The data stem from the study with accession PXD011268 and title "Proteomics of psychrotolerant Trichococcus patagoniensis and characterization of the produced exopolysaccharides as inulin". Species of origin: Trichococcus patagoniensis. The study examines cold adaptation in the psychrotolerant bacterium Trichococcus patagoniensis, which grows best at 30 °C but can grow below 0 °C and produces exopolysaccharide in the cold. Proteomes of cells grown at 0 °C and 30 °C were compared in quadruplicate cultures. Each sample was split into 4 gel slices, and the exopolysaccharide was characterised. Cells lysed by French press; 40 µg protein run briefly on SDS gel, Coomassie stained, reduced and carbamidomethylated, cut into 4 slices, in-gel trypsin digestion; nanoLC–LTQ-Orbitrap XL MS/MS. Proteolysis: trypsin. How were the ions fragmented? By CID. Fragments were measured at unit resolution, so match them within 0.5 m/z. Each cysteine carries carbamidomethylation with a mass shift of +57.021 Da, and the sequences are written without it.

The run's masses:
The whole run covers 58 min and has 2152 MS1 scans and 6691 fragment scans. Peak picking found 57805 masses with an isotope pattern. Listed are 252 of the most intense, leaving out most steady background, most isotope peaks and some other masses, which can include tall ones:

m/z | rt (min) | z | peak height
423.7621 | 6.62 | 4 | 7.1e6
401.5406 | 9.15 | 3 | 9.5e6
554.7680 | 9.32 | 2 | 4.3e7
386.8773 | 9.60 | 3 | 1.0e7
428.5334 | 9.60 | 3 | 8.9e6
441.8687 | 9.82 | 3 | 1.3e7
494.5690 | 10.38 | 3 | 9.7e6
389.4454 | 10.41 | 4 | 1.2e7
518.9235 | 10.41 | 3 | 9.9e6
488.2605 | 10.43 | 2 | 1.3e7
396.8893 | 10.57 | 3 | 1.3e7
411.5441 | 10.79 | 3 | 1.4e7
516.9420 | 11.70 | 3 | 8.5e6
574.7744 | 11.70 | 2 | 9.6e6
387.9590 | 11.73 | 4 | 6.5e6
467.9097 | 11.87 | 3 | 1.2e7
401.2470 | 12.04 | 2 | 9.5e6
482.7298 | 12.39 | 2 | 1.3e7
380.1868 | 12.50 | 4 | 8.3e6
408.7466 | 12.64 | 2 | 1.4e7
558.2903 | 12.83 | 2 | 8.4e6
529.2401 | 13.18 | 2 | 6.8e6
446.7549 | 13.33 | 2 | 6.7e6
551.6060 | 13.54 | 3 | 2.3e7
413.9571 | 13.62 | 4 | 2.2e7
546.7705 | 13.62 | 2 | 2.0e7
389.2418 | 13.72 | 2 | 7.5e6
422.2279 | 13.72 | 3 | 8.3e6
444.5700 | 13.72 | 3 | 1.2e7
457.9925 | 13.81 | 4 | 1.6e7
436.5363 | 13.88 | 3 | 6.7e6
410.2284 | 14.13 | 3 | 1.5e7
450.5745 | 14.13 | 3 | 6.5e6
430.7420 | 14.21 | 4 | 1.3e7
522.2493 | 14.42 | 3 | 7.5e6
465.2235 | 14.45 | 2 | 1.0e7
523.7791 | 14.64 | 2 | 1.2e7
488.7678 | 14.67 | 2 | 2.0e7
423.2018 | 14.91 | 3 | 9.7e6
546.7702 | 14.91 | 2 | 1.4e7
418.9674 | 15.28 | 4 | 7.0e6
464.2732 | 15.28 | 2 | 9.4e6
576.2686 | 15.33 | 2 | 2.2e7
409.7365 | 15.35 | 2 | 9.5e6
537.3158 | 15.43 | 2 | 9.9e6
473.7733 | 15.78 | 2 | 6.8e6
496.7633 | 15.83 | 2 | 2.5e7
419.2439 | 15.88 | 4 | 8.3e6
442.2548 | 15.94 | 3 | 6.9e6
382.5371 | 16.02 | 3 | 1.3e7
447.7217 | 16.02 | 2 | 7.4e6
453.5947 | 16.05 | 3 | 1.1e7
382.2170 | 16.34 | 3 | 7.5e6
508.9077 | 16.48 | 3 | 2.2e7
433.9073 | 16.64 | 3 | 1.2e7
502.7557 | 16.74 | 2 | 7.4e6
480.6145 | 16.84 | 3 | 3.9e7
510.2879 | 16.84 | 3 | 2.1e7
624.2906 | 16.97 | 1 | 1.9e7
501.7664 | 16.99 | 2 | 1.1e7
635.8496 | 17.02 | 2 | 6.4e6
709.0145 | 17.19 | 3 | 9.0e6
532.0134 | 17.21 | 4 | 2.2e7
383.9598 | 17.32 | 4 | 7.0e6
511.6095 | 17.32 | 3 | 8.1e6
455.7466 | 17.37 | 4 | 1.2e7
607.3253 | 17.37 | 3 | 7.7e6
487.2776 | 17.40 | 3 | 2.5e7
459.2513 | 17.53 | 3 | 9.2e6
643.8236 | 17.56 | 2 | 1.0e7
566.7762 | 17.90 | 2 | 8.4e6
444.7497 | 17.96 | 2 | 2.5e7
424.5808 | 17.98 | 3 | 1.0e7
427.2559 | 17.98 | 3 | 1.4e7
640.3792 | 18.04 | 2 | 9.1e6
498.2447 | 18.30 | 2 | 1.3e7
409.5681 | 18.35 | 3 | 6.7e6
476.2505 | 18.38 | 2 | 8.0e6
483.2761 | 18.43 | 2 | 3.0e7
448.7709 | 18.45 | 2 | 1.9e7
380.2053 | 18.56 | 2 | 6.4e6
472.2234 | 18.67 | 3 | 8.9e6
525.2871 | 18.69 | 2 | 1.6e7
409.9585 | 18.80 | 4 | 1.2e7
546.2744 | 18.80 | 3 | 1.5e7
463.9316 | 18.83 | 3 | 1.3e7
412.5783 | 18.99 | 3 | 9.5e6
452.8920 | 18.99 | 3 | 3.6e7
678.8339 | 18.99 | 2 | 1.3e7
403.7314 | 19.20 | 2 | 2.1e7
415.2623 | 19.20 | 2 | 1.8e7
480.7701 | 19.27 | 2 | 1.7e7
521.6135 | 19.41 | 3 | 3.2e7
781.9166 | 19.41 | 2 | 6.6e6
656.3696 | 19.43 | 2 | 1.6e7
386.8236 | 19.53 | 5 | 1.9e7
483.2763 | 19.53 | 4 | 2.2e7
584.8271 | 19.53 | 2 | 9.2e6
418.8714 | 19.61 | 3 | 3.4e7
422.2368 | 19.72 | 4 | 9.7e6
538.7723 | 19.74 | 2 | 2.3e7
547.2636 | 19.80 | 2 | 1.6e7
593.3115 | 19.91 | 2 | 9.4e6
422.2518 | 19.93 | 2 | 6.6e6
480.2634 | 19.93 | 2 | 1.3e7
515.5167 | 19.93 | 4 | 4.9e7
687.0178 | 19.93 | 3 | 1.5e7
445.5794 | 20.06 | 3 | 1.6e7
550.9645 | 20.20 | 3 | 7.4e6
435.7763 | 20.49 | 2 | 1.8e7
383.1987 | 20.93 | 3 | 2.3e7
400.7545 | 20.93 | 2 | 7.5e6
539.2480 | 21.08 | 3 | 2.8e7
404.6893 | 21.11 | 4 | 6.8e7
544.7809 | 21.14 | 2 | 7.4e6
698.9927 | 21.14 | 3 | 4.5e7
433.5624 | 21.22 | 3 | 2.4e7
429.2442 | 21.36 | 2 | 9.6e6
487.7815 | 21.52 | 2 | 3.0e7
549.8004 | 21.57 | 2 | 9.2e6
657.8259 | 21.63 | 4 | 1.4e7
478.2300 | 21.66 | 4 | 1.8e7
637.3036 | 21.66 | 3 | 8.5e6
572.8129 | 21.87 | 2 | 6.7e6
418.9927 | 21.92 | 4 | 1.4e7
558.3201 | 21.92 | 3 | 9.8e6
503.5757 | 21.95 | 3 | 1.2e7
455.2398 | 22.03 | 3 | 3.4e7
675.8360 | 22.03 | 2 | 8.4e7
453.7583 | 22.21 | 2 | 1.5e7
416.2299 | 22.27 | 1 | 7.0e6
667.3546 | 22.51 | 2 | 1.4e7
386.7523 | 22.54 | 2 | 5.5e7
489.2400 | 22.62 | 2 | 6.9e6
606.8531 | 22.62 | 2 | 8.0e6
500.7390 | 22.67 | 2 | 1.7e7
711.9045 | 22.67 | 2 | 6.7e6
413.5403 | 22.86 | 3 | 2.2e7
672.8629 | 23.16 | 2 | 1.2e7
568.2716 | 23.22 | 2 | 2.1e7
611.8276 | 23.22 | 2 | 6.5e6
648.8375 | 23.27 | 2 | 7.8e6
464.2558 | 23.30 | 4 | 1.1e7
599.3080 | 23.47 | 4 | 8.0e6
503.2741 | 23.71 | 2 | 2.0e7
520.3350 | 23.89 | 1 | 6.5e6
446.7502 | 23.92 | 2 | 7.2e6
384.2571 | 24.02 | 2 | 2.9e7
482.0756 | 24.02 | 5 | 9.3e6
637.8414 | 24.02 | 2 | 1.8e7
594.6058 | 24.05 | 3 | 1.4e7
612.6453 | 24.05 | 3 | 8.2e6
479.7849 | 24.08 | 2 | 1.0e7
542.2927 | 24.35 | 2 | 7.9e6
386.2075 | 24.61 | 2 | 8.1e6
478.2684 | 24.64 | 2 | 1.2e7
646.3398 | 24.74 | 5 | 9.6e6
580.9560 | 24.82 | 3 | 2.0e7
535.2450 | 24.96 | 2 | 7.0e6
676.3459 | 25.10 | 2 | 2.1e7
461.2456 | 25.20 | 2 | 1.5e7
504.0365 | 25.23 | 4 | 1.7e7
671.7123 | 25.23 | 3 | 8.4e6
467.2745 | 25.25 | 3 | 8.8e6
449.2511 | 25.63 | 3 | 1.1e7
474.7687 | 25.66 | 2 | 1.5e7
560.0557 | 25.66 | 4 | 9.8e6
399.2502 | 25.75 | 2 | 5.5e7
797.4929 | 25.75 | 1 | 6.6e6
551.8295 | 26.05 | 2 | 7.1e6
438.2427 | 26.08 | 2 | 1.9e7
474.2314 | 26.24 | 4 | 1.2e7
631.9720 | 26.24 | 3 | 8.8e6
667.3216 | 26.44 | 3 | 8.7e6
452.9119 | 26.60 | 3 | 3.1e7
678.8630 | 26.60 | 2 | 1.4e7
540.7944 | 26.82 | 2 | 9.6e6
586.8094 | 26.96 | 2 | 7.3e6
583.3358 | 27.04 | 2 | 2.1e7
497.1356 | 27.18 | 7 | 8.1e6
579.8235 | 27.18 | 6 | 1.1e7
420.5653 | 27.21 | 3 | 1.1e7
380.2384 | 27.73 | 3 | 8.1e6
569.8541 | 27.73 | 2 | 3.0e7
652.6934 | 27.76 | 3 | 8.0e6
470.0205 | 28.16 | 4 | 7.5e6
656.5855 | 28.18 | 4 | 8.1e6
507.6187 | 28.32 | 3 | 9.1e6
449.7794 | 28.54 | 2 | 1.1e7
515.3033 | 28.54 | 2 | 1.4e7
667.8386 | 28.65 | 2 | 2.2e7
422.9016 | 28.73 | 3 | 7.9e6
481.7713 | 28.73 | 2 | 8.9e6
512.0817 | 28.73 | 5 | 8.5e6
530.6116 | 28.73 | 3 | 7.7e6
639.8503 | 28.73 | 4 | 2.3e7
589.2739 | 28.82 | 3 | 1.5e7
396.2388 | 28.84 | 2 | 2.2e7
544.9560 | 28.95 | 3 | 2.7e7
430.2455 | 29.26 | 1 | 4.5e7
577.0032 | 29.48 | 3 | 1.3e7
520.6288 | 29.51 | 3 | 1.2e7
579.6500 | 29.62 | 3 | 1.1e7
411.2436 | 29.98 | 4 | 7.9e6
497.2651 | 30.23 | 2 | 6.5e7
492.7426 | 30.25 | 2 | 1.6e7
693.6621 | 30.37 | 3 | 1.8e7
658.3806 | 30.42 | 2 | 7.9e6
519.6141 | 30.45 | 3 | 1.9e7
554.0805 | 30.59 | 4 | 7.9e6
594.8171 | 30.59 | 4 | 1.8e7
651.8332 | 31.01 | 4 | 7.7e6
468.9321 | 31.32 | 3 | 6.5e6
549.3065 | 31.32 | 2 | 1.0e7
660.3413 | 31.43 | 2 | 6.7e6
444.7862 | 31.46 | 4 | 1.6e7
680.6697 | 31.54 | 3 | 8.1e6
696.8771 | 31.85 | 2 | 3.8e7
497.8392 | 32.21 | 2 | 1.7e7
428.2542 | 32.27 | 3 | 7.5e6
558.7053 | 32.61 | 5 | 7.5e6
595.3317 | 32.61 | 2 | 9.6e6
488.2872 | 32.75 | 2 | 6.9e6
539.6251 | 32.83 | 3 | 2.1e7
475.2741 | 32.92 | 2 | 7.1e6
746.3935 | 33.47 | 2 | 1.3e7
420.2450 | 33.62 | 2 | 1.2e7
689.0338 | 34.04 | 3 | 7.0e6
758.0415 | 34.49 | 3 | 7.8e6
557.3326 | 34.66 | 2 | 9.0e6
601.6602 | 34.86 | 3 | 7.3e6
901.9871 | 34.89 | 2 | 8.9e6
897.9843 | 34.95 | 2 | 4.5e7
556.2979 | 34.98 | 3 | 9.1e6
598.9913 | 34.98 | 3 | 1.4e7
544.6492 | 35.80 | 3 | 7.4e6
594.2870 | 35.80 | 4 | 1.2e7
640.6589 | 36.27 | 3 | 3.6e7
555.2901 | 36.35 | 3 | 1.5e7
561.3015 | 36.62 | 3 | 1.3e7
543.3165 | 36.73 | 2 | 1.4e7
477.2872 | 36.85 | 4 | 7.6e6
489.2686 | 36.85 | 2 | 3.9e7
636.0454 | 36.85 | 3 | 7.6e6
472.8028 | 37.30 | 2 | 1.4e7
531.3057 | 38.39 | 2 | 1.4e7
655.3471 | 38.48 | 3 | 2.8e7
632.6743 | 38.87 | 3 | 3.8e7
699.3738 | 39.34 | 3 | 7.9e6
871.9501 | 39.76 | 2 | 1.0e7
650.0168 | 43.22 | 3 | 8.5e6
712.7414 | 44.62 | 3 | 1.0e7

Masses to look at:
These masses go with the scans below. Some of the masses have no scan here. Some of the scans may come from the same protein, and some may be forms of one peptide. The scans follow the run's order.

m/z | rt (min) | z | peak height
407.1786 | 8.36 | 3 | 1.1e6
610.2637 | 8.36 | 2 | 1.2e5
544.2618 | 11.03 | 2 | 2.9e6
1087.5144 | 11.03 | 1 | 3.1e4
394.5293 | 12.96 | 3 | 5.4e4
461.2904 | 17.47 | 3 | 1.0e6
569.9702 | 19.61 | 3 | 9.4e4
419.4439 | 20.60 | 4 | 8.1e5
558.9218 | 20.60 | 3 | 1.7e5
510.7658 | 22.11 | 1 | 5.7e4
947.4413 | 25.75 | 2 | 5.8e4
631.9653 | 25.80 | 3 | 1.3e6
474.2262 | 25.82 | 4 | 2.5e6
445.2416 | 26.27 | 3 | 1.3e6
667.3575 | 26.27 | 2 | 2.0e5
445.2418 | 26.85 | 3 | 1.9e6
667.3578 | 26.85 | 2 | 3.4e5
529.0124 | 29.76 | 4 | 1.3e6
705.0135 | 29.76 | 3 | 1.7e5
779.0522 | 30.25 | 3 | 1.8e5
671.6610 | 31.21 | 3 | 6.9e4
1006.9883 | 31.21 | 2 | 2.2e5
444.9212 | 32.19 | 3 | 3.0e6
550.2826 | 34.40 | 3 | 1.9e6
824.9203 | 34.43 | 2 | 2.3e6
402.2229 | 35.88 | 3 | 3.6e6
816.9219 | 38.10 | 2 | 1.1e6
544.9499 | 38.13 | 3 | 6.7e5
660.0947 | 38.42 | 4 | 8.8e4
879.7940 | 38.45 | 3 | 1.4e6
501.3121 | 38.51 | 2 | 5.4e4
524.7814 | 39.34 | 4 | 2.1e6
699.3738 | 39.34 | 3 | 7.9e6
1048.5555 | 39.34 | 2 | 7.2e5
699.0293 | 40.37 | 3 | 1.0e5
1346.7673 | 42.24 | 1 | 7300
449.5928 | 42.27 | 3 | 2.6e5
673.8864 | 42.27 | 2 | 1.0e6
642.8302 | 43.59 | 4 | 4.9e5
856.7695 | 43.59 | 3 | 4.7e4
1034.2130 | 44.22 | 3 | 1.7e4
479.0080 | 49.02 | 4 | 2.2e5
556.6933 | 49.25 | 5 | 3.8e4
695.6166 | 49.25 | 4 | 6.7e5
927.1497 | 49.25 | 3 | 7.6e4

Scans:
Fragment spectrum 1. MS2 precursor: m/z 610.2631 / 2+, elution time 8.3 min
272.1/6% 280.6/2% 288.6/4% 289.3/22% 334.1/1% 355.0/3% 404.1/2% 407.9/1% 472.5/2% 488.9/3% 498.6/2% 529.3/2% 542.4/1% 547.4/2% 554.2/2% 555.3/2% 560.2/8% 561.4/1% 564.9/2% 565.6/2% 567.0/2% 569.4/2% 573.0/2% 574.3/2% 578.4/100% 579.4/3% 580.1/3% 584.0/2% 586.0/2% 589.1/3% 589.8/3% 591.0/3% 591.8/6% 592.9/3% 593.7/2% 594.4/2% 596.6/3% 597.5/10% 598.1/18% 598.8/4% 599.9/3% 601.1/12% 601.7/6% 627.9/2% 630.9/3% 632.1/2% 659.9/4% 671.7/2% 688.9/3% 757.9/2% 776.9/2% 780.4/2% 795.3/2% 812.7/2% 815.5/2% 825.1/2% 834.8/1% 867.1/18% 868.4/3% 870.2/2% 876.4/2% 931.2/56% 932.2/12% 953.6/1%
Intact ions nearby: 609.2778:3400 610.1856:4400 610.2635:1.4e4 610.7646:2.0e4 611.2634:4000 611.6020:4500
Sequences that fit:
1. YYAM[Oxidation]DRDNR - 0.85
Peak annotations: 931.2 = b7 | 289.3 = y2 | 932.2 = b7 isotope | 601.1 = precursor-H2O++ | 560.2 = y4 | 280.6 = y4++

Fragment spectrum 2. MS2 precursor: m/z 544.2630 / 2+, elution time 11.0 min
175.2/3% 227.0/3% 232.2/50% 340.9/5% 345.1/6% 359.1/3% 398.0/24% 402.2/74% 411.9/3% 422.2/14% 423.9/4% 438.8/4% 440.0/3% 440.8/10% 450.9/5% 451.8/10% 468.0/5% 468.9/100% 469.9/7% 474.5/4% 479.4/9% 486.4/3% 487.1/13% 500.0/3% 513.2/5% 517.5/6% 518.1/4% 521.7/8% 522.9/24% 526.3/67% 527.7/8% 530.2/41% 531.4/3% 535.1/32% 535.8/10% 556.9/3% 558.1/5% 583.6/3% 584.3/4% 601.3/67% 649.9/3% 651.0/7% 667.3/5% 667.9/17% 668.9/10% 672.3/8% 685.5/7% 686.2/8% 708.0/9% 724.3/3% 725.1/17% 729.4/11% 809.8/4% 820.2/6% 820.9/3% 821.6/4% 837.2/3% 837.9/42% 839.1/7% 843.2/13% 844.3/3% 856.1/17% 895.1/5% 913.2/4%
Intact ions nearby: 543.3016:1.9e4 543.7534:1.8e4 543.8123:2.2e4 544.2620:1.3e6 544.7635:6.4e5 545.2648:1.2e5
Sequences that fit:
1. EDNGAAQGLGR - 0.99
Peak annotations: 402.2 = y4 | 601.3 = y6 | 232.2 = y2 | 530.2 = y5 | 535.1 = precursor-H2O++ | 398.0 = b4-H2O | 422.2 = y9++ | 487.1 = b5 | 729.4 = y8 | 686.2 = b7 | 672.3 = y7 | 345.1 = y3 | 513.2 = y5-NH3 | 584.3 = y6-NH3 | 359.1 = b3 | 175.2 = y1 | 227.0 = b2-H2O

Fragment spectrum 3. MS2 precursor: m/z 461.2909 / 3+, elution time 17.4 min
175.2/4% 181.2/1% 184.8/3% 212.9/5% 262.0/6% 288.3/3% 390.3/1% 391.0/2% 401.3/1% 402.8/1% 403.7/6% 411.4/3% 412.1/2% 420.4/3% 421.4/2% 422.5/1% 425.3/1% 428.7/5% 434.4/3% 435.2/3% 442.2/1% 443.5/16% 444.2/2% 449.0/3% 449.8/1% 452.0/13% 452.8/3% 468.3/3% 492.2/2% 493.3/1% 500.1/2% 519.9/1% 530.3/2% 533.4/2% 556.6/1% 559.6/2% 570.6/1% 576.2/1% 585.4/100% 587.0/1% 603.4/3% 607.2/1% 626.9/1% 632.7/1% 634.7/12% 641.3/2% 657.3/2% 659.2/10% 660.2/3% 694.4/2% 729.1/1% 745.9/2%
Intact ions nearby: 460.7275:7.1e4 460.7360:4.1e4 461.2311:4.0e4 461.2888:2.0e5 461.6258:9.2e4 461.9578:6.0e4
Sequences that fit:
1. IVGLQTEKPLKR - 0.99
Peak annotations: 585.4 = y10++ | 634.7 = y11++ | 175.2 = y1 | 435.2 = b8++

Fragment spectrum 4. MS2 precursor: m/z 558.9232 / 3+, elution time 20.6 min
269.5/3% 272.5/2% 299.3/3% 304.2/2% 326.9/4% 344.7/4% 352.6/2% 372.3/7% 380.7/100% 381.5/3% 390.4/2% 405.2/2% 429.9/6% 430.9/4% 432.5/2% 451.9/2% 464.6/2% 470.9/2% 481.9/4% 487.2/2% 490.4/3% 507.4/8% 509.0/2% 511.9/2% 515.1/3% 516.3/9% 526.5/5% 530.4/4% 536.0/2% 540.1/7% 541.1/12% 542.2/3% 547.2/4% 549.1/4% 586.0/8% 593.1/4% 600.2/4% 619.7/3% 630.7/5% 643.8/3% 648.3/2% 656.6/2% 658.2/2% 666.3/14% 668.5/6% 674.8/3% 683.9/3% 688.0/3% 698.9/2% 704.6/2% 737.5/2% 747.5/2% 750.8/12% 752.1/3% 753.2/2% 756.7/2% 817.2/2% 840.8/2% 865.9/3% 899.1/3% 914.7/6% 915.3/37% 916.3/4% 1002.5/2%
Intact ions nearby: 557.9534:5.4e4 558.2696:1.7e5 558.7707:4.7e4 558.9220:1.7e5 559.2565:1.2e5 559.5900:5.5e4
Sequences that fit:
1. YYAMDRDNRWER - 0.99
Peak annotations: 380.7 = y5++ | 915.3 = b7 | 750.8 = b11++ | 516.3 = y7++ | 507.4 = y7-H2O++ | 916.3 = b7 isotope | 304.2 = y2

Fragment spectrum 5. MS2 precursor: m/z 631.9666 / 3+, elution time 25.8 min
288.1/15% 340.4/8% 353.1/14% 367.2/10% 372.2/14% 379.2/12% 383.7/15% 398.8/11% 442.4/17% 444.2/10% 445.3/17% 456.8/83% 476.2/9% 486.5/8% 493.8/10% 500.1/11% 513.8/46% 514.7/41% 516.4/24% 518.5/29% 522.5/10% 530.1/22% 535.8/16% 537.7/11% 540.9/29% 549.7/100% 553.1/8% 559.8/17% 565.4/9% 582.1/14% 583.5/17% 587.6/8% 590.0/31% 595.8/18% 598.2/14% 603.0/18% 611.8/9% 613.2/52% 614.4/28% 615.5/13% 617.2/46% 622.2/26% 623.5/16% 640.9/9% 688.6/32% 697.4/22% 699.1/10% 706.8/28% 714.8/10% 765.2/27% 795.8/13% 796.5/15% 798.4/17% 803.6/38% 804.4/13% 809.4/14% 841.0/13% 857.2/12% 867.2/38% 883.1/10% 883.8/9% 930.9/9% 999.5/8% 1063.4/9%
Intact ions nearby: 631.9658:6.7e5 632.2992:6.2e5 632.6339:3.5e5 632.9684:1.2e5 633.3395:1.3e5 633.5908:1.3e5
Sequences that fit:
1. KTHNQGVFDAYDDDIR - 0.99
Peak annotations: 549.7 = b10++ | 456.8 = b8++ | 513.8 = b9++ | 867.2 = y7 | 803.6 = b14++ | 688.6 = b12++ | 765.2 = b7 | 288.1 = y2 | 398.8 = y6++ | 500.1 = y4-H2O | 367.2 = b3 | 565.4 = y9++

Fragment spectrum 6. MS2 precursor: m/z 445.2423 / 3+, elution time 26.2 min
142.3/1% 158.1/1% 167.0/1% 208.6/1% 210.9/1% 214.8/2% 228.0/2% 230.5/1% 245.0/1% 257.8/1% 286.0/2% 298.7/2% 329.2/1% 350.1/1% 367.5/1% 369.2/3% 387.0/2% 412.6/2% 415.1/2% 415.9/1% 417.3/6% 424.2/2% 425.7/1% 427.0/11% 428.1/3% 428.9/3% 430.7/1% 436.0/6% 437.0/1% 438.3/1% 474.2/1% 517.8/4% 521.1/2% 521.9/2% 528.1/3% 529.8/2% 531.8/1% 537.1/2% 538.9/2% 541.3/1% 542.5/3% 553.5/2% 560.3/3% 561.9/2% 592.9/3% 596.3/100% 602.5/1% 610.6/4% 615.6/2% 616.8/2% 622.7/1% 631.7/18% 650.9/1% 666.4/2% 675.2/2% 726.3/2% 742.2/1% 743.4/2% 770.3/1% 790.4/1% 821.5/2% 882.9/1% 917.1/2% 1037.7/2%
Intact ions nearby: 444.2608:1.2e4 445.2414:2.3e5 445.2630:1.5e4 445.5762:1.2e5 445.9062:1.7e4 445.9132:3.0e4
Sequences that fit:
1. AADEIADM[Oxidation]LIKK - 0.90
Peak annotations: 596.3 = y10++ | 631.7 = y11++ | 417.3 = b8++ | 369.2 = b4-H2O | 286.0 = b6++ | 538.9 = y9++

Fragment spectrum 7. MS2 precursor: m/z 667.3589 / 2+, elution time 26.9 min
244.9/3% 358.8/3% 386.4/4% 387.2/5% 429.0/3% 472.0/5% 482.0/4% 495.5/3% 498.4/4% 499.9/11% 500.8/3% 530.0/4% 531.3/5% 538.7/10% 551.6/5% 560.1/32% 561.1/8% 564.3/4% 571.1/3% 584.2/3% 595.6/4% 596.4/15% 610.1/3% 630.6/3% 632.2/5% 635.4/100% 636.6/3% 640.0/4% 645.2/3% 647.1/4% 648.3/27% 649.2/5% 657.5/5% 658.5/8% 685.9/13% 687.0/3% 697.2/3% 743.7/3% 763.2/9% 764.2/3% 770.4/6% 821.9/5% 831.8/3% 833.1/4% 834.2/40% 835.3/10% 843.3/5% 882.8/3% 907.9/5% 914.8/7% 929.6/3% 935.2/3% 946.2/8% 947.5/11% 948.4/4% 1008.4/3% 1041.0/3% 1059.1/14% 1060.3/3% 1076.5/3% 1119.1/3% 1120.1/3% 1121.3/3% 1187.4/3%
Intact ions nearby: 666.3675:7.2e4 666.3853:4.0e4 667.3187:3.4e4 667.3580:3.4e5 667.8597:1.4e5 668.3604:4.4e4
Sequences that fit:
1. AADEIADM[Oxidation]LIKK - 0.99
Peak annotations: 834.2 = y7 | 648.3 = y5 | 596.4 = y10++ | 1059.1 = b10 | 685.9 = b7 | 947.5 = y8 | 499.9 = b5 | 835.3 = y7 isotope | 538.7 = y9++ | 763.2 = y6 | 946.2 = b9 | 649.2 = y5 isotope | 472.0 = a5 | 948.4 = y8 isotope | 482.0 = b5-H2O | 833.1 = b8 | 1076.5 = y9 | 687.0 = b7 isotope | 1060.3 = b10 isotope | 1187.4 = b11 | 500.8 = b5 isotope | 764.2 = y6 isotope | 571.1 = b6

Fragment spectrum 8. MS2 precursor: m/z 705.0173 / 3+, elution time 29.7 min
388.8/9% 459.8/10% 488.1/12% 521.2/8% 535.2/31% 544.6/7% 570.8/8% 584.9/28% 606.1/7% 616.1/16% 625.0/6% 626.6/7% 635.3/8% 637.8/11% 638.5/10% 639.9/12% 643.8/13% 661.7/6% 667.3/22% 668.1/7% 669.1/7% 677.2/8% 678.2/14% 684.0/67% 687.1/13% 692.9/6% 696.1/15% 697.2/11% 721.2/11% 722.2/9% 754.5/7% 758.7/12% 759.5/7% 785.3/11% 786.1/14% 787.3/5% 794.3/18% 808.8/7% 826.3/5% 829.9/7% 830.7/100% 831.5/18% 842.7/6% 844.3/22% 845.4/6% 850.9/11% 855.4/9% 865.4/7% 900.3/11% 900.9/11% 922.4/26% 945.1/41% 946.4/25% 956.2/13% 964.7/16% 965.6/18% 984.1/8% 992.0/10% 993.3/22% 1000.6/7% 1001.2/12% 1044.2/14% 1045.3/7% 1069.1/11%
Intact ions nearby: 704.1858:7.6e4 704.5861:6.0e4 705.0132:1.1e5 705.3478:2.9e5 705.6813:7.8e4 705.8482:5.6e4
Sequences that fit:
1. IAETEKYPHVTFFM[Oxidation]NGGR - 0.99
Peak annotations: 945.1 = y8 | 535.2 = b9++ | 584.9 = b10++ | 667.3 = y17+++ | 844.3 = y7 | 964.7 = y16++ | 1044.2 = y9 | 639.9 = y11++ | 900.3 = y15++ | 721.2 = y12++ | 785.3 = y13++ | 635.3 = b11++ | 1000.6 = y17++ | 1045.3 = y9 isotope | 845.4 = y7 isotope

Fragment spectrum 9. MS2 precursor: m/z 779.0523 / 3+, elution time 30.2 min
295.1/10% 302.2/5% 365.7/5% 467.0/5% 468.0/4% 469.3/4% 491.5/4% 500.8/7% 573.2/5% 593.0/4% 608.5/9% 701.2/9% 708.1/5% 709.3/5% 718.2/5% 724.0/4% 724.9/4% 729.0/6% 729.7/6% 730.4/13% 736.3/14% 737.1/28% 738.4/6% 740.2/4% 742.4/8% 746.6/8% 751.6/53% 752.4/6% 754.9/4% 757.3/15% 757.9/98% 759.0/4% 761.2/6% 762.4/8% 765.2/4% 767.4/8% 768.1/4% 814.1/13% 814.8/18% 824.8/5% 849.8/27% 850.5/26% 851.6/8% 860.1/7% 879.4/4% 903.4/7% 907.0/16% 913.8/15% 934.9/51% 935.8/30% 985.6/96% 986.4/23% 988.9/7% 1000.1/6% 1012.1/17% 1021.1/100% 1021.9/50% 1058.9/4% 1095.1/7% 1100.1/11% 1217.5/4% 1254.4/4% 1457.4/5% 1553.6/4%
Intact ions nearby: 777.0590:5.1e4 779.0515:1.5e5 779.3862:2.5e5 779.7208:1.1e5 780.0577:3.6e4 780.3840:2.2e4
Sequences that fit:
1. M[Dioxidation]MATGIAGIGLATDSM[Oxidation]SAVKYAK - 0.55
2. MM[Dioxidation]ATGIAGIGLATDSM[Oxidation]SAVKYAK - 0.35
Peak annotations for the first candidate: 1021.1 = y21++ | 985.6 = y20++ | 934.9 = y19++ | 849.8 = y17++ | 814.8 = y16++ | 1012.1 = y21-H2O++ | 913.8 = y8 | 295.1 = b2 | 701.2 = y13++ | 608.5 = y5 | 729.7 = y14++ | 491.5 = y4-H2O

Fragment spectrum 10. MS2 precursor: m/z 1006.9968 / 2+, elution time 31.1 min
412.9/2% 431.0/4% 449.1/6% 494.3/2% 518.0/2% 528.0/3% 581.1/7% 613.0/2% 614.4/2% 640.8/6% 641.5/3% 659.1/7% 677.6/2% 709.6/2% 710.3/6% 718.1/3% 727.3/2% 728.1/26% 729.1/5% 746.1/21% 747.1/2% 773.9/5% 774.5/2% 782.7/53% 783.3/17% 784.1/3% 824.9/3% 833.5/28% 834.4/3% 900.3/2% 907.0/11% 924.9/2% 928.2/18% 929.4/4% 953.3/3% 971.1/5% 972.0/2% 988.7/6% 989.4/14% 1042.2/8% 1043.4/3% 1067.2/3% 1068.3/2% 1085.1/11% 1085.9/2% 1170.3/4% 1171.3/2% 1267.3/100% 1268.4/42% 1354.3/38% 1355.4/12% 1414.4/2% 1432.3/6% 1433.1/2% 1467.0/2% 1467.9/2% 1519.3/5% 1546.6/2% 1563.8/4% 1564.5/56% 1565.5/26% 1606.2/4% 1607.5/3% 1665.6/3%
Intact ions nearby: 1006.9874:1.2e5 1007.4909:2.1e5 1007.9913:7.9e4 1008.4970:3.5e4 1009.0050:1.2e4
Sequences that fit:
1. EAFTPLSPGANPSYSSPYK - 0.99
Peak annotations: 1267.3 = y12 | 1564.5 = y15 | 782.7 = y15++ | 1268.4 = y12 isotope | 1354.3 = y13 | 833.5 = y16++ | 728.1 = b7-H2O | 1565.5 = y15 isotope | 746.1 = b7 | 928.2 = y8 | 1355.4 = y13 isotope | 1085.1 = b11 | 907.0 = y17++ | 1042.2 = y9 | 659.1 = b6 | 581.1 = y5 | 449.1 = b4 | 1432.3 = b14 | 971.1 = b10 | 1519.3 = b15 | 929.4 = y8 isotope | 1170.3 = y11 | 431.0 = b4-H2O | 1665.6 = y16 | 1043.4 = y9 isotope | 528.0 = b5-H2O | 718.1 = a7 | 953.3 = b10-H2O | 1067.2 = b11-H2O | 1433.1 = b14 isotope | 1171.3 = y11 isotope | 900.3 = b9 | 677.6 = y13++ | 747.1 = b7 isotope | 1546.6 = y15-H2O | 518.0 = a5 | 972.0 = b10 isotope | 1414.4 = b14-H2O

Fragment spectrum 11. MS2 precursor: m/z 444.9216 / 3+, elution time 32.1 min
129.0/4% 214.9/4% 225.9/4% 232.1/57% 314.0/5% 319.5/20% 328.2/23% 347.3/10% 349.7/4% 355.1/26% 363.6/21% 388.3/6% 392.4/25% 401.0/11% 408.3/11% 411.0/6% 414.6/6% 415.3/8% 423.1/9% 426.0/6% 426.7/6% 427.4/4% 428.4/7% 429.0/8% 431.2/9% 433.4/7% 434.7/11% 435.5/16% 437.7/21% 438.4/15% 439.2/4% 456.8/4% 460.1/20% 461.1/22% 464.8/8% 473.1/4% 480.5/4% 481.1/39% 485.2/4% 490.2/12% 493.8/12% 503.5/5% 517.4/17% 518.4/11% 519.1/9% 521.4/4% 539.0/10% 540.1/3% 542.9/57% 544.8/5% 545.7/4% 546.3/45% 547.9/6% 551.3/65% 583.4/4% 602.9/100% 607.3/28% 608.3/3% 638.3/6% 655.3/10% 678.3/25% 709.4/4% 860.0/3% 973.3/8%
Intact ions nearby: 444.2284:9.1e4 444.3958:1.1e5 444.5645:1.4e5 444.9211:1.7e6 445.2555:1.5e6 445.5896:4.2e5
Sequences that fit:
1. KLYLHAFLDGR - 0.70
2. KIYLHAFLDGR - 0.25
Peak annotations for the first candidate: 602.9 = y10++ | 551.3 = b9++ | 232.1 = y2 | 546.3 = y9++ | 607.3 = y5 | 355.1 = b6-NH3++ or b6-H2O++ | 678.3 = y6 | 328.2 = b5++ | 363.6 = b6++ | 437.7 = b7++ | 460.1 = y4 | 493.8 = b8++ | 408.3 = y7++ | 347.3 = y3 | 655.3 = b5 | 464.8 = y8++ | 388.3 = b3-NH3 | 709.4 = b6-NH3 | 608.3 = y5 isotope

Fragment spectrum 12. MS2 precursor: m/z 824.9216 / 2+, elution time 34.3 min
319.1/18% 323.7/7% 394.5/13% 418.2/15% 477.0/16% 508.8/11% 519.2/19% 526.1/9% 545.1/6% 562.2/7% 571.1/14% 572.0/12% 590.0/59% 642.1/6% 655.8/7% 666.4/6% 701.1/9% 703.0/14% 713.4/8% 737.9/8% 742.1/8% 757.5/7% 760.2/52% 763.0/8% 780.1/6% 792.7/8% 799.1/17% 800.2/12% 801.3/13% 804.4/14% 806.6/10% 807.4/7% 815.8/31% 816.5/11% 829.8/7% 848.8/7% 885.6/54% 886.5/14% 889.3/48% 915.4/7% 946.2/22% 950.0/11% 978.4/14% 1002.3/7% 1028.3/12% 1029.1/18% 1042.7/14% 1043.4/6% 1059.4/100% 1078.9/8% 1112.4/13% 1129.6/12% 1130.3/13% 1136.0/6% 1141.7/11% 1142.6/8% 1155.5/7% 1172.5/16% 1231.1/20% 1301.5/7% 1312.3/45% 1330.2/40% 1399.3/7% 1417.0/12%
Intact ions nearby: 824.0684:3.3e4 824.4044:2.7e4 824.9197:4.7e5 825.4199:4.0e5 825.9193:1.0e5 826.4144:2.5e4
Sequences that fit:
1. AM[Oxidation]EEIGLGEIATVSGR - 0.99
Peak annotations: 1059.4 = y11 | 590.0 = b5 or y6 | 760.2 = b7 | 889.3 = y9 | 1330.2 = b13 | 815.8 = precursor-H2O++ | 946.2 = b9 | 519.2 = y5 | 319.1 = y3 | 799.1 = b8-H2O | 477.0 = b4 | 1172.5 = y12 | 418.2 = y4 | 1112.4 = b11-H2O | 1130.3 = b11 | 800.2 = b8-H2O isotope | 742.1 = b7-H2O | 562.2 = a5 | 1301.5 = y13 | 1399.3 = b14-H2O | 1002.3 = y10 | 1155.5 = y12-NH3

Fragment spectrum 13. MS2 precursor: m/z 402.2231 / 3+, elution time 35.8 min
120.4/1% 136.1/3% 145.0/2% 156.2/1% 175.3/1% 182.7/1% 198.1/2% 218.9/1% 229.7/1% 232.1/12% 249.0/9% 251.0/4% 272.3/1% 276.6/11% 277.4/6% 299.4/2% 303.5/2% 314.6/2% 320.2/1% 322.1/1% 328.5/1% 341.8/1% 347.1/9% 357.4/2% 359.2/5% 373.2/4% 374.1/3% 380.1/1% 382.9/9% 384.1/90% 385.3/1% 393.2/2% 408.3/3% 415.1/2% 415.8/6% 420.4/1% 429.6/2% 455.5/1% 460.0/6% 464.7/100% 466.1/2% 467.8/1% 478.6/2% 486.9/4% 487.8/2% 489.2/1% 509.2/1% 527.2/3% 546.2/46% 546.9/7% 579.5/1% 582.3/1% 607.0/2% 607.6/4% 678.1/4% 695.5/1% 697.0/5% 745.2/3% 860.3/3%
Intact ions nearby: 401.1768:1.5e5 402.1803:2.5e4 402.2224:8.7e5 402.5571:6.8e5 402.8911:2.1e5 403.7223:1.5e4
Sequences that fit:
1. LYLHAFLDGR - 0.70
2. IYLHAFLDGR - 0.25
Peak annotations for the first candidate: 464.7 = y8++ | 546.2 = y9++ | 232.1 = y2 | 347.1 = y3 | 249.0 = a2 | 460.0 = y4 | 678.1 = y6 | 408.3 = y7++ | 527.2 = b4 | 136.1 = immonium Y | 745.2 = b6

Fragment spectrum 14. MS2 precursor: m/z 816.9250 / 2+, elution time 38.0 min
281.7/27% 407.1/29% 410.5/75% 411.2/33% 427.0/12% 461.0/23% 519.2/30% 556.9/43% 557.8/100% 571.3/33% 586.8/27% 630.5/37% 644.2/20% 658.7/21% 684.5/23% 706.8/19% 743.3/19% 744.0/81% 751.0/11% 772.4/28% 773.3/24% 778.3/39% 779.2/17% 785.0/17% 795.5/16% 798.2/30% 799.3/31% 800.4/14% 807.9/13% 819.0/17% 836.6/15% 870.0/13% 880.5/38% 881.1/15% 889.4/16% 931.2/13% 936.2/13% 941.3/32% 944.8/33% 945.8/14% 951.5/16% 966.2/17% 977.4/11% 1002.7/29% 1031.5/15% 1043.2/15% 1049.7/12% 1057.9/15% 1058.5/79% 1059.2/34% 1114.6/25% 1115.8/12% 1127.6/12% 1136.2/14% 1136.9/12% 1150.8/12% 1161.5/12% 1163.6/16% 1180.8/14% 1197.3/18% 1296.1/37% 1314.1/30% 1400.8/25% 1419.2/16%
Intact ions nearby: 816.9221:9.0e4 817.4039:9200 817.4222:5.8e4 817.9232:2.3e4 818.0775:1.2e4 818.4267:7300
Compared with scan 12, the neutral mass is about 15.99 Da lighter. Shared peaks include that scan's y5, y9, y10 and y11. Moved by the same mass: that scan's b4 to 461.0, b7 to 744.0, b11 to 1114.6.
Sequences that fit:
1. AMEEIGLGEIATVSGR - 0.90
Peak annotations: 744.0 = b7 | 1059.2 = y11 | 519.2 = y5 | 1002.7 = y10 | 586.8 = y12++ | 1114.6 = b11 | 461.0 = b4 | 889.4 = y9 | 807.9 = precursor-H2O++

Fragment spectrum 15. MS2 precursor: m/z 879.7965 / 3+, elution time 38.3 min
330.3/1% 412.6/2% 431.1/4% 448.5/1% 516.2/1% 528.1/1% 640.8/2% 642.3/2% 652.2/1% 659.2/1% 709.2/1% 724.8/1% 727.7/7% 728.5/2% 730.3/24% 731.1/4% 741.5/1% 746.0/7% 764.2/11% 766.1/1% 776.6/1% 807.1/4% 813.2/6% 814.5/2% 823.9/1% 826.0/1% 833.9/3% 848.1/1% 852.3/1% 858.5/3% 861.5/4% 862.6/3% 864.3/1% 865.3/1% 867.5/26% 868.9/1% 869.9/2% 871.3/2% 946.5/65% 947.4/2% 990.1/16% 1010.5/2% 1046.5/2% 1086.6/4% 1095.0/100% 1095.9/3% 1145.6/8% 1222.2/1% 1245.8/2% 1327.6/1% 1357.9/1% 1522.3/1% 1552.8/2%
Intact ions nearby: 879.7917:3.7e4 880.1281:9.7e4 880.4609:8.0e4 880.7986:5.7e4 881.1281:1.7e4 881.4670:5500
Compared with scan 10, the neutral mass is about 624.39 Da heavier. Shifted by that mass, divided by the ion's charge: scan 10's y8 to 1552.8 (y15 here), y13++ to 990.1 (y20++ here), y15++ to 1095.0 (y22++ here).
Sequences that fit:
1. EAFTPLSPGANPSYSSPYKGALAALK - 0.90
Peak annotations: 1095.0 = y22++ | 946.5 = y19++ | 730.3 = y22+++ | 990.1 = y20++ | 764.2 = y23+++ | 813.2 = y24+++ | 431.1 = b4-H2O | 833.9 = y16++ | 1245.8 = y25-H2O++ | 869.9 = y17++ | 1046.5 = y21++ | 1552.8 = y15

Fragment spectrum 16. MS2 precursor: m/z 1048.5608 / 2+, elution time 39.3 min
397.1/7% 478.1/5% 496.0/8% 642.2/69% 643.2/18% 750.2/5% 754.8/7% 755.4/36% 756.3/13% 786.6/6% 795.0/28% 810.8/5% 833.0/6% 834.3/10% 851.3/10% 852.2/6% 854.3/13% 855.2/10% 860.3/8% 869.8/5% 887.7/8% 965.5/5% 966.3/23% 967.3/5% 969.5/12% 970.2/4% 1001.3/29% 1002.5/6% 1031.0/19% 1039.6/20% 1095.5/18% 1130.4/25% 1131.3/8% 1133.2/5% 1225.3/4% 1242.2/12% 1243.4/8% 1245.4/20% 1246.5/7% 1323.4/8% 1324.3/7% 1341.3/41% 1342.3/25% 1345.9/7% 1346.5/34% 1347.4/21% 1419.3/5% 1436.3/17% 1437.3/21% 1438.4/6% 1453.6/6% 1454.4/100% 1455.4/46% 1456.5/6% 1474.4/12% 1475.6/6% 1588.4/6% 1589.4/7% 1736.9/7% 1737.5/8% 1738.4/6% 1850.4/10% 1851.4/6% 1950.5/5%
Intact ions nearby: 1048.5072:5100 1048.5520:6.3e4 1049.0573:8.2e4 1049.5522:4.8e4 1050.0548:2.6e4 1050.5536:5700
Sequences that fit:
1. ASYADNKTDEFVLPSVIVK - 0.99
Peak annotations: 1454.4 = b13 | 642.2 = y6 | 1455.4 = b13 isotope | 1341.3 = b12 | 755.4 = y7 | 1346.5 = y12 | 1001.3 = y9 | 795.0 = y14++ | 1130.4 = y10 | 1342.3 = b12 isotope | 966.3 = b9 | 1347.4 = y12 isotope | 1437.3 = b13-NH3 | 1039.6 = precursor-H2O++ | 1245.4 = y11 | 643.2 = y6 isotope | 1436.3 = b13-H2O | 756.3 = y7 isotope | 854.3 = y8 | 1242.2 = b11 | 1474.4 = y13 | 969.5 = y17++ | 834.3 = b8-NH3 | 851.3 = b8 | 1243.4 = b11 isotope | 887.7 = y16++ | 1737.5 = b16 | 1131.3 = y10 isotope | 1323.4 = b12-H2O | 1246.5 = y11 isotope | 1475.6 = y13 isotope | 1438.4 = b13-NH3 isotope | 833.0 = b8-H2O | 1738.4 = b16 isotope | 1002.5 = y9 isotope | 750.2 = b7 | 967.3 = b9 isotope | 1225.3 = b11-NH3

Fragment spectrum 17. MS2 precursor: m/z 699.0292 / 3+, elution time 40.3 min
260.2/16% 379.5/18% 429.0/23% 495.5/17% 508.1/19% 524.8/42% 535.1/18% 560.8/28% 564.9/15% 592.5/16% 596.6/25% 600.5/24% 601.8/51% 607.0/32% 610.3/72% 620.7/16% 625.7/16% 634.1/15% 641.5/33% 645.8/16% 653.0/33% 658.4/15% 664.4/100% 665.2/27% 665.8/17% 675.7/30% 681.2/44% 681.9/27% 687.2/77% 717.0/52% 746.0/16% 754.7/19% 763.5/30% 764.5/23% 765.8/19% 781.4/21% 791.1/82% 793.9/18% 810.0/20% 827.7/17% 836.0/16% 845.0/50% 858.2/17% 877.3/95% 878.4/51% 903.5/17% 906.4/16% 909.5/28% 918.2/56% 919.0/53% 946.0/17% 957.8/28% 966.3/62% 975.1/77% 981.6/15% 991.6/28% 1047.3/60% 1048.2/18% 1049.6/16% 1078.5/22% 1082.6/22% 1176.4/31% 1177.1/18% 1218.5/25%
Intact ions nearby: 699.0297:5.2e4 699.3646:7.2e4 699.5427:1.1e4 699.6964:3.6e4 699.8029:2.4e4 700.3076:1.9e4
Sequences that fit:
1. GFKGSQWQEGINVQEFIK - 0.99
Peak annotations: 664.4 = y5 | 877.3 = y7 | 791.1 = b7 | 975.1 = b17++ | 1047.3 = y9 | 918.2 = b16++ | 878.4 = y7 isotope | 845.0 = b15++ | 524.8 = b9++ | 653.0 = y11++ | 1176.4 = y10 | 909.5 = b16-H2O++ | 665.2 = y5 isotope | 1218.5 = b11 | 810.0 = y13++ | 946.0 = y16++ | 746.0 = y12++

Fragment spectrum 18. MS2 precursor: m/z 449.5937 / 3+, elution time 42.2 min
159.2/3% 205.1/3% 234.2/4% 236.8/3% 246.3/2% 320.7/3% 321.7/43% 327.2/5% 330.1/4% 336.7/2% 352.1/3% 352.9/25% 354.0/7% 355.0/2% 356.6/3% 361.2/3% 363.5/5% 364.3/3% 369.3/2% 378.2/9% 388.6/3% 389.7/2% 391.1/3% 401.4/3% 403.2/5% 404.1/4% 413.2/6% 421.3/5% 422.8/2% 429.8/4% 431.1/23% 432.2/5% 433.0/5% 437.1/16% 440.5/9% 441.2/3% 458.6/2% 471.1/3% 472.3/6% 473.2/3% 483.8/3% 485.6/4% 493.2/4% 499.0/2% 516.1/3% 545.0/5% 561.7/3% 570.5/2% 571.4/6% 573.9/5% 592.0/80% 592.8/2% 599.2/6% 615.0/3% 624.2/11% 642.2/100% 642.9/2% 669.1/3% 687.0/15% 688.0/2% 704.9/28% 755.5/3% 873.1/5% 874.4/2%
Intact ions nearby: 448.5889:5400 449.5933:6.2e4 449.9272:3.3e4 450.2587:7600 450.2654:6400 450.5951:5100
Compared with scan 16, the neutral mass is about 749.35 Da lighter. Recurring here: scan 16's y6. Moved by the same mass: scan 16's b12 to 592.0 (b5 here), b13 to 704.9 (b6 here).
Sequences that fit:
1. TDEFVLPSVIVK - 0.99
Peak annotations: 642.2 = y6 | 592.0 = b5 | 321.7 = y6++ | 704.9 = b6 | 352.9 = b6++ | 687.0 = b6-H2O | 624.2 = y6-H2O | 378.2 = y7++ | 545.0 = y5 | 592.8 = b5 isotope | 688.0 = b6-H2O isotope

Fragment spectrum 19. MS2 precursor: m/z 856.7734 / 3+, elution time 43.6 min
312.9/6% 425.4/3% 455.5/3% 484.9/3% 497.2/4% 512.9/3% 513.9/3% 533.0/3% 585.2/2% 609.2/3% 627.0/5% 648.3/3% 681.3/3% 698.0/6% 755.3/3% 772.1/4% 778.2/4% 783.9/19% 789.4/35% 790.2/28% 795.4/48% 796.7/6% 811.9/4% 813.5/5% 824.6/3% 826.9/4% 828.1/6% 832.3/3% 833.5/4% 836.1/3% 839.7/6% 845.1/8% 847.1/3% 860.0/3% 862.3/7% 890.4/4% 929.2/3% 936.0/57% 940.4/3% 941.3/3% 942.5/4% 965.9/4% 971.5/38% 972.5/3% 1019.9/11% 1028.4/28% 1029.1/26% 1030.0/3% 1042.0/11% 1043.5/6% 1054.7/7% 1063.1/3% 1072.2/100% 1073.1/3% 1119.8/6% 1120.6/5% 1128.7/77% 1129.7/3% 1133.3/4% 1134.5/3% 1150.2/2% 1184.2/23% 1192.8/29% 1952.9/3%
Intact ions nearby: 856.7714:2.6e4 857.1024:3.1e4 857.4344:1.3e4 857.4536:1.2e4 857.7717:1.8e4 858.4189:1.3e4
Sequences that fit:
1. AIQLSNAFTNEEWTLFDRKER - 0.99
Peak annotations: 1072.2 = y17++ | 1128.7 = y18++ | 936.0 = y14++ | 795.4 = y19+++ | 971.5 = y15++ | 789.4 = y19-H2O+++ | 1192.8 = y19++ | 1028.4 = y16++ | 1184.2 = y19-NH3++ | 1019.9 = y16-NH3++ or y16-H2O++ | 845.1 = b8 | 862.3 = y13++ | 828.1 = b8-NH3 | 698.0 = b7 | 312.9 = b3 | 627.0 = b6 | 811.9 = y12++ | 832.3 = y6-H2O | 929.2 = b9-NH3 | 512.9 = b5 | 609.2 = b6-H2O

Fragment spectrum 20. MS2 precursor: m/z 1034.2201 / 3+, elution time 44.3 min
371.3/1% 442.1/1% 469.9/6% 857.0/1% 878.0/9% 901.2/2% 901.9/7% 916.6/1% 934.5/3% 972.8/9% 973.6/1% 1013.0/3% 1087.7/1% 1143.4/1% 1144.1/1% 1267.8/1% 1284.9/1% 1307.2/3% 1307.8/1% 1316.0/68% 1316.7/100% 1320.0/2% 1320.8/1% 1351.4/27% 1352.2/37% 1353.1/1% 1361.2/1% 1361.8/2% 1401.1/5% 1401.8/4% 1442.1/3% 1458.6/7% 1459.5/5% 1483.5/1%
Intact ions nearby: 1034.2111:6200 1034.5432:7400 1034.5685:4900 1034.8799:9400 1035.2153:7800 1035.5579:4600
Sequences that fit:
1. LADVAPTM[Oxidation]LDLLNVEKPAEM[Oxidation]TGESLIVKA - 0.90
Peak annotations: 1316.0 = y24++ | 1352.2 = y25++ | 972.8 = y18++ or y27+++ | 878.0 = y24+++ | 901.9 = y25+++ | 1458.6 = y27++ | 1401.1 = y26++ | 1442.1 = b27++ | 1307.2 = y24-H2O++ | 934.5 = y26+++

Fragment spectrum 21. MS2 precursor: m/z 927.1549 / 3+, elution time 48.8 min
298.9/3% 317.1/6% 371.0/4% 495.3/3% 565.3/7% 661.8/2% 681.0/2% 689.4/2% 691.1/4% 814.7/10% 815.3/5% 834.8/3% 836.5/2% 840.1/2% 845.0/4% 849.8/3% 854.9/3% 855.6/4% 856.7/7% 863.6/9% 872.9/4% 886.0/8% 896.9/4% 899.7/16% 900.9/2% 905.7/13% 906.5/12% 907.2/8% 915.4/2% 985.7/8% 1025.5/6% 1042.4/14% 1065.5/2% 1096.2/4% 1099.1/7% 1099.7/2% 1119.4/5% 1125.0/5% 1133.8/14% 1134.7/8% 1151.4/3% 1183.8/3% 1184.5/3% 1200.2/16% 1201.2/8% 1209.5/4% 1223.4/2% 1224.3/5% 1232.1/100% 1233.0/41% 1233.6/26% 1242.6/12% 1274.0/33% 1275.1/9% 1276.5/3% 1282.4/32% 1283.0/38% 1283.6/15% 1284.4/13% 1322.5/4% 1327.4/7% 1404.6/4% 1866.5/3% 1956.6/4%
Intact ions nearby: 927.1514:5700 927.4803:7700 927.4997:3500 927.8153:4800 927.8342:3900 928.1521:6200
Sequences that fit:
1. SKTPVAIIILDGFGWRNEM[Oxidation]M[Oxidation]GNAVK - 0.90
Peak annotations: 1232.1 = y22++ or b22++ | 1283.0 = y23++ | 1133.8 = b11-H2O or y20++ | 1042.4 = y18++ | 905.7 = b9-H2O | 814.7 = y14++ | 863.6 = y15-H2O++ | 985.7 = y17++ | 1025.5 = y9 | 855.6 = y23+++ | 495.3 = b5-H2O | 1183.8 = y21++

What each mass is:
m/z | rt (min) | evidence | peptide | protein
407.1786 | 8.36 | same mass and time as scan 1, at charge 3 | YYAM[Oxidation]DRDNR | gpmI
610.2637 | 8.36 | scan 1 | YYAM[Oxidation]DRDNR | gpmI
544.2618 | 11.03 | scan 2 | EDNGAAQGLGR | Formate acetyltransferase (A0A2T5IM95)
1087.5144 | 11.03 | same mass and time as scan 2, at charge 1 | EDNGAAQGLGR | Formate acetyltransferase (A0A2T5IM95)
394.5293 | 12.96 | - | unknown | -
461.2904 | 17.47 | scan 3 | IVGLQTEKPLKR | Formate acetyltransferase (A0A2T5IM95)
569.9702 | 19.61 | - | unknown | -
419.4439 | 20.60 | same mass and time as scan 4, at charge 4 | YYAMDRDNRWER | gpmI
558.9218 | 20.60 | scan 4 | YYAMDRDNRWER | gpmI
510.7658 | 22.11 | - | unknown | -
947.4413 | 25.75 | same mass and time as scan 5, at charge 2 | KTHNQGVFDAYDDDIR | Formate acetyltransferase (A0A2T5IM95)
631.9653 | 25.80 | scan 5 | KTHNQGVFDAYDDDIR | Formate acetyltransferase (A0A2T5IM95)
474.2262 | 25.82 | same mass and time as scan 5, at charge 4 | KTHNQGVFDAYDDDIR | Formate acetyltransferase (A0A2T5IM95)
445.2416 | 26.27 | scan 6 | AADEIADM[Oxidation]LIKK | Formate acetyltransferase (A0A2T5IM95)
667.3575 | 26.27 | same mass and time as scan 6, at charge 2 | AADEIADM[Oxidation]LIKK | Formate acetyltransferase (A0A2T5IM95)
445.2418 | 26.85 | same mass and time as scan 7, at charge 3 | AADEIADM[Oxidation]LIKK | Formate acetyltransferase (A0A2T5IM95)
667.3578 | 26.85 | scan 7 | AADEIADM[Oxidation]LIKK | Formate acetyltransferase (A0A2T5IM95)
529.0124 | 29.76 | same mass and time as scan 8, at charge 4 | IAETEKYPHVTFFM[Oxidation]NGGR | gpmI
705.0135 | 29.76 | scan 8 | IAETEKYPHVTFFM[Oxidation]NGGR | gpmI
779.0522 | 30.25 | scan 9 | M[Dioxidation]MATGIAGIGLATDSM[Oxidation]SAVKYAK (site uncertain) | Formate acetyltransferase (A0A2T5IM95)
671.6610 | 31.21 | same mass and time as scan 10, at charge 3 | EAFTPLSPGANPSYSSPYK | Formate acetyltransferase (A0A2T5IM95)
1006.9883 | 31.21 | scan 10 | EAFTPLSPGANPSYSSPYK | Formate acetyltransferase (A0A2T5IM95)
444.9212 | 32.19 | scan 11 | KLYLHAFLDGR (I or L uncertain) | gpmI
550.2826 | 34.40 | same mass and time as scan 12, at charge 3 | AM[Oxidation]EEIGLGEIATVSGR | gpmI
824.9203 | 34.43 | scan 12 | AM[Oxidation]EEIGLGEIATVSGR | gpmI
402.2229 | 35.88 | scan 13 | LYLHAFLDGR (I or L uncertain) | gpmI
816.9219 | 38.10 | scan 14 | AMEEIGLGEIATVSGR | gpmI
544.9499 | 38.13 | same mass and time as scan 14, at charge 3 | AMEEIGLGEIATVSGR | gpmI
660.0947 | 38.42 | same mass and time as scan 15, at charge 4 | EAFTPLSPGANPSYSSPYKGALAALK | Formate acetyltransferase (A0A2T5IM95)
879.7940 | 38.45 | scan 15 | EAFTPLSPGANPSYSSPYKGALAALK | Formate acetyltransferase (A0A2T5IM95)
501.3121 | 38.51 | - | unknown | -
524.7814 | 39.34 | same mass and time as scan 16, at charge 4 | ASYADNKTDEFVLPSVIVK | gpmI
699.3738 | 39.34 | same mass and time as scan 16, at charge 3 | ASYADNKTDEFVLPSVIVK | gpmI
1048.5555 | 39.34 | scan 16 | ASYADNKTDEFVLPSVIVK | gpmI
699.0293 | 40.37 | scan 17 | GFKGSQWQEGINVQEFIK | Formate acetyltransferase (A0A2T5IM95)
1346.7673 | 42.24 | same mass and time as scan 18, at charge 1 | TDEFVLPSVIVK | gpmI
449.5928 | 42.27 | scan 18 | TDEFVLPSVIVK | gpmI
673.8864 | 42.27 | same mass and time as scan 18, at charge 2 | TDEFVLPSVIVK | gpmI
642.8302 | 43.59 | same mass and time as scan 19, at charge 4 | AIQLSNAFTNEEWTLFDRKER | gpmI
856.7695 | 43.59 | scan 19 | AIQLSNAFTNEEWTLFDRKER | gpmI
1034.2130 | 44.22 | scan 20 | LADVAPTM[Oxidation]LDLLNVEKPAEM[Oxidation]TGESLIVKA | gpmI
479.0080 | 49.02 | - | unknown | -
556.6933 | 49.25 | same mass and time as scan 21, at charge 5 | SKTPVAIIILDGFGWRNEM[Oxidation]M[Oxidation]GNAVK | gpmI
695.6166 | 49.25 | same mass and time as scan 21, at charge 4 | SKTPVAIIILDGFGWRNEM[Oxidation]M[Oxidation]GNAVK | gpmI
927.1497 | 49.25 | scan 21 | SKTPVAIIILDGFGWRNEM[Oxidation]M[Oxidation]GNAVK | gpmI

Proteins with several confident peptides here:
- Scans 1, 4, 8, 11, 12, 13, 14, 16, 18, 19, 20 and 21: 11 peptides of 2,3-bisphosphoglycerate-independent phosphoglycerate mutase (gpmI, A0A2T5IN72). These scans cover residues 2-26, 143-153, 170-197, 222-240, 264-284, 329-346 and 482-510 of its 510 residues.
- Scans 2, 3, 5, 6, 7, 9, 10, 15 and 17: 8 peptides of Formate acetyltransferase (C8U37_10680, A0A2T5IM95). These scans cover residues 7-24, 90-101, 136-151, 258-268, 513-535, 565-576 and 625-650 of its 756 residues.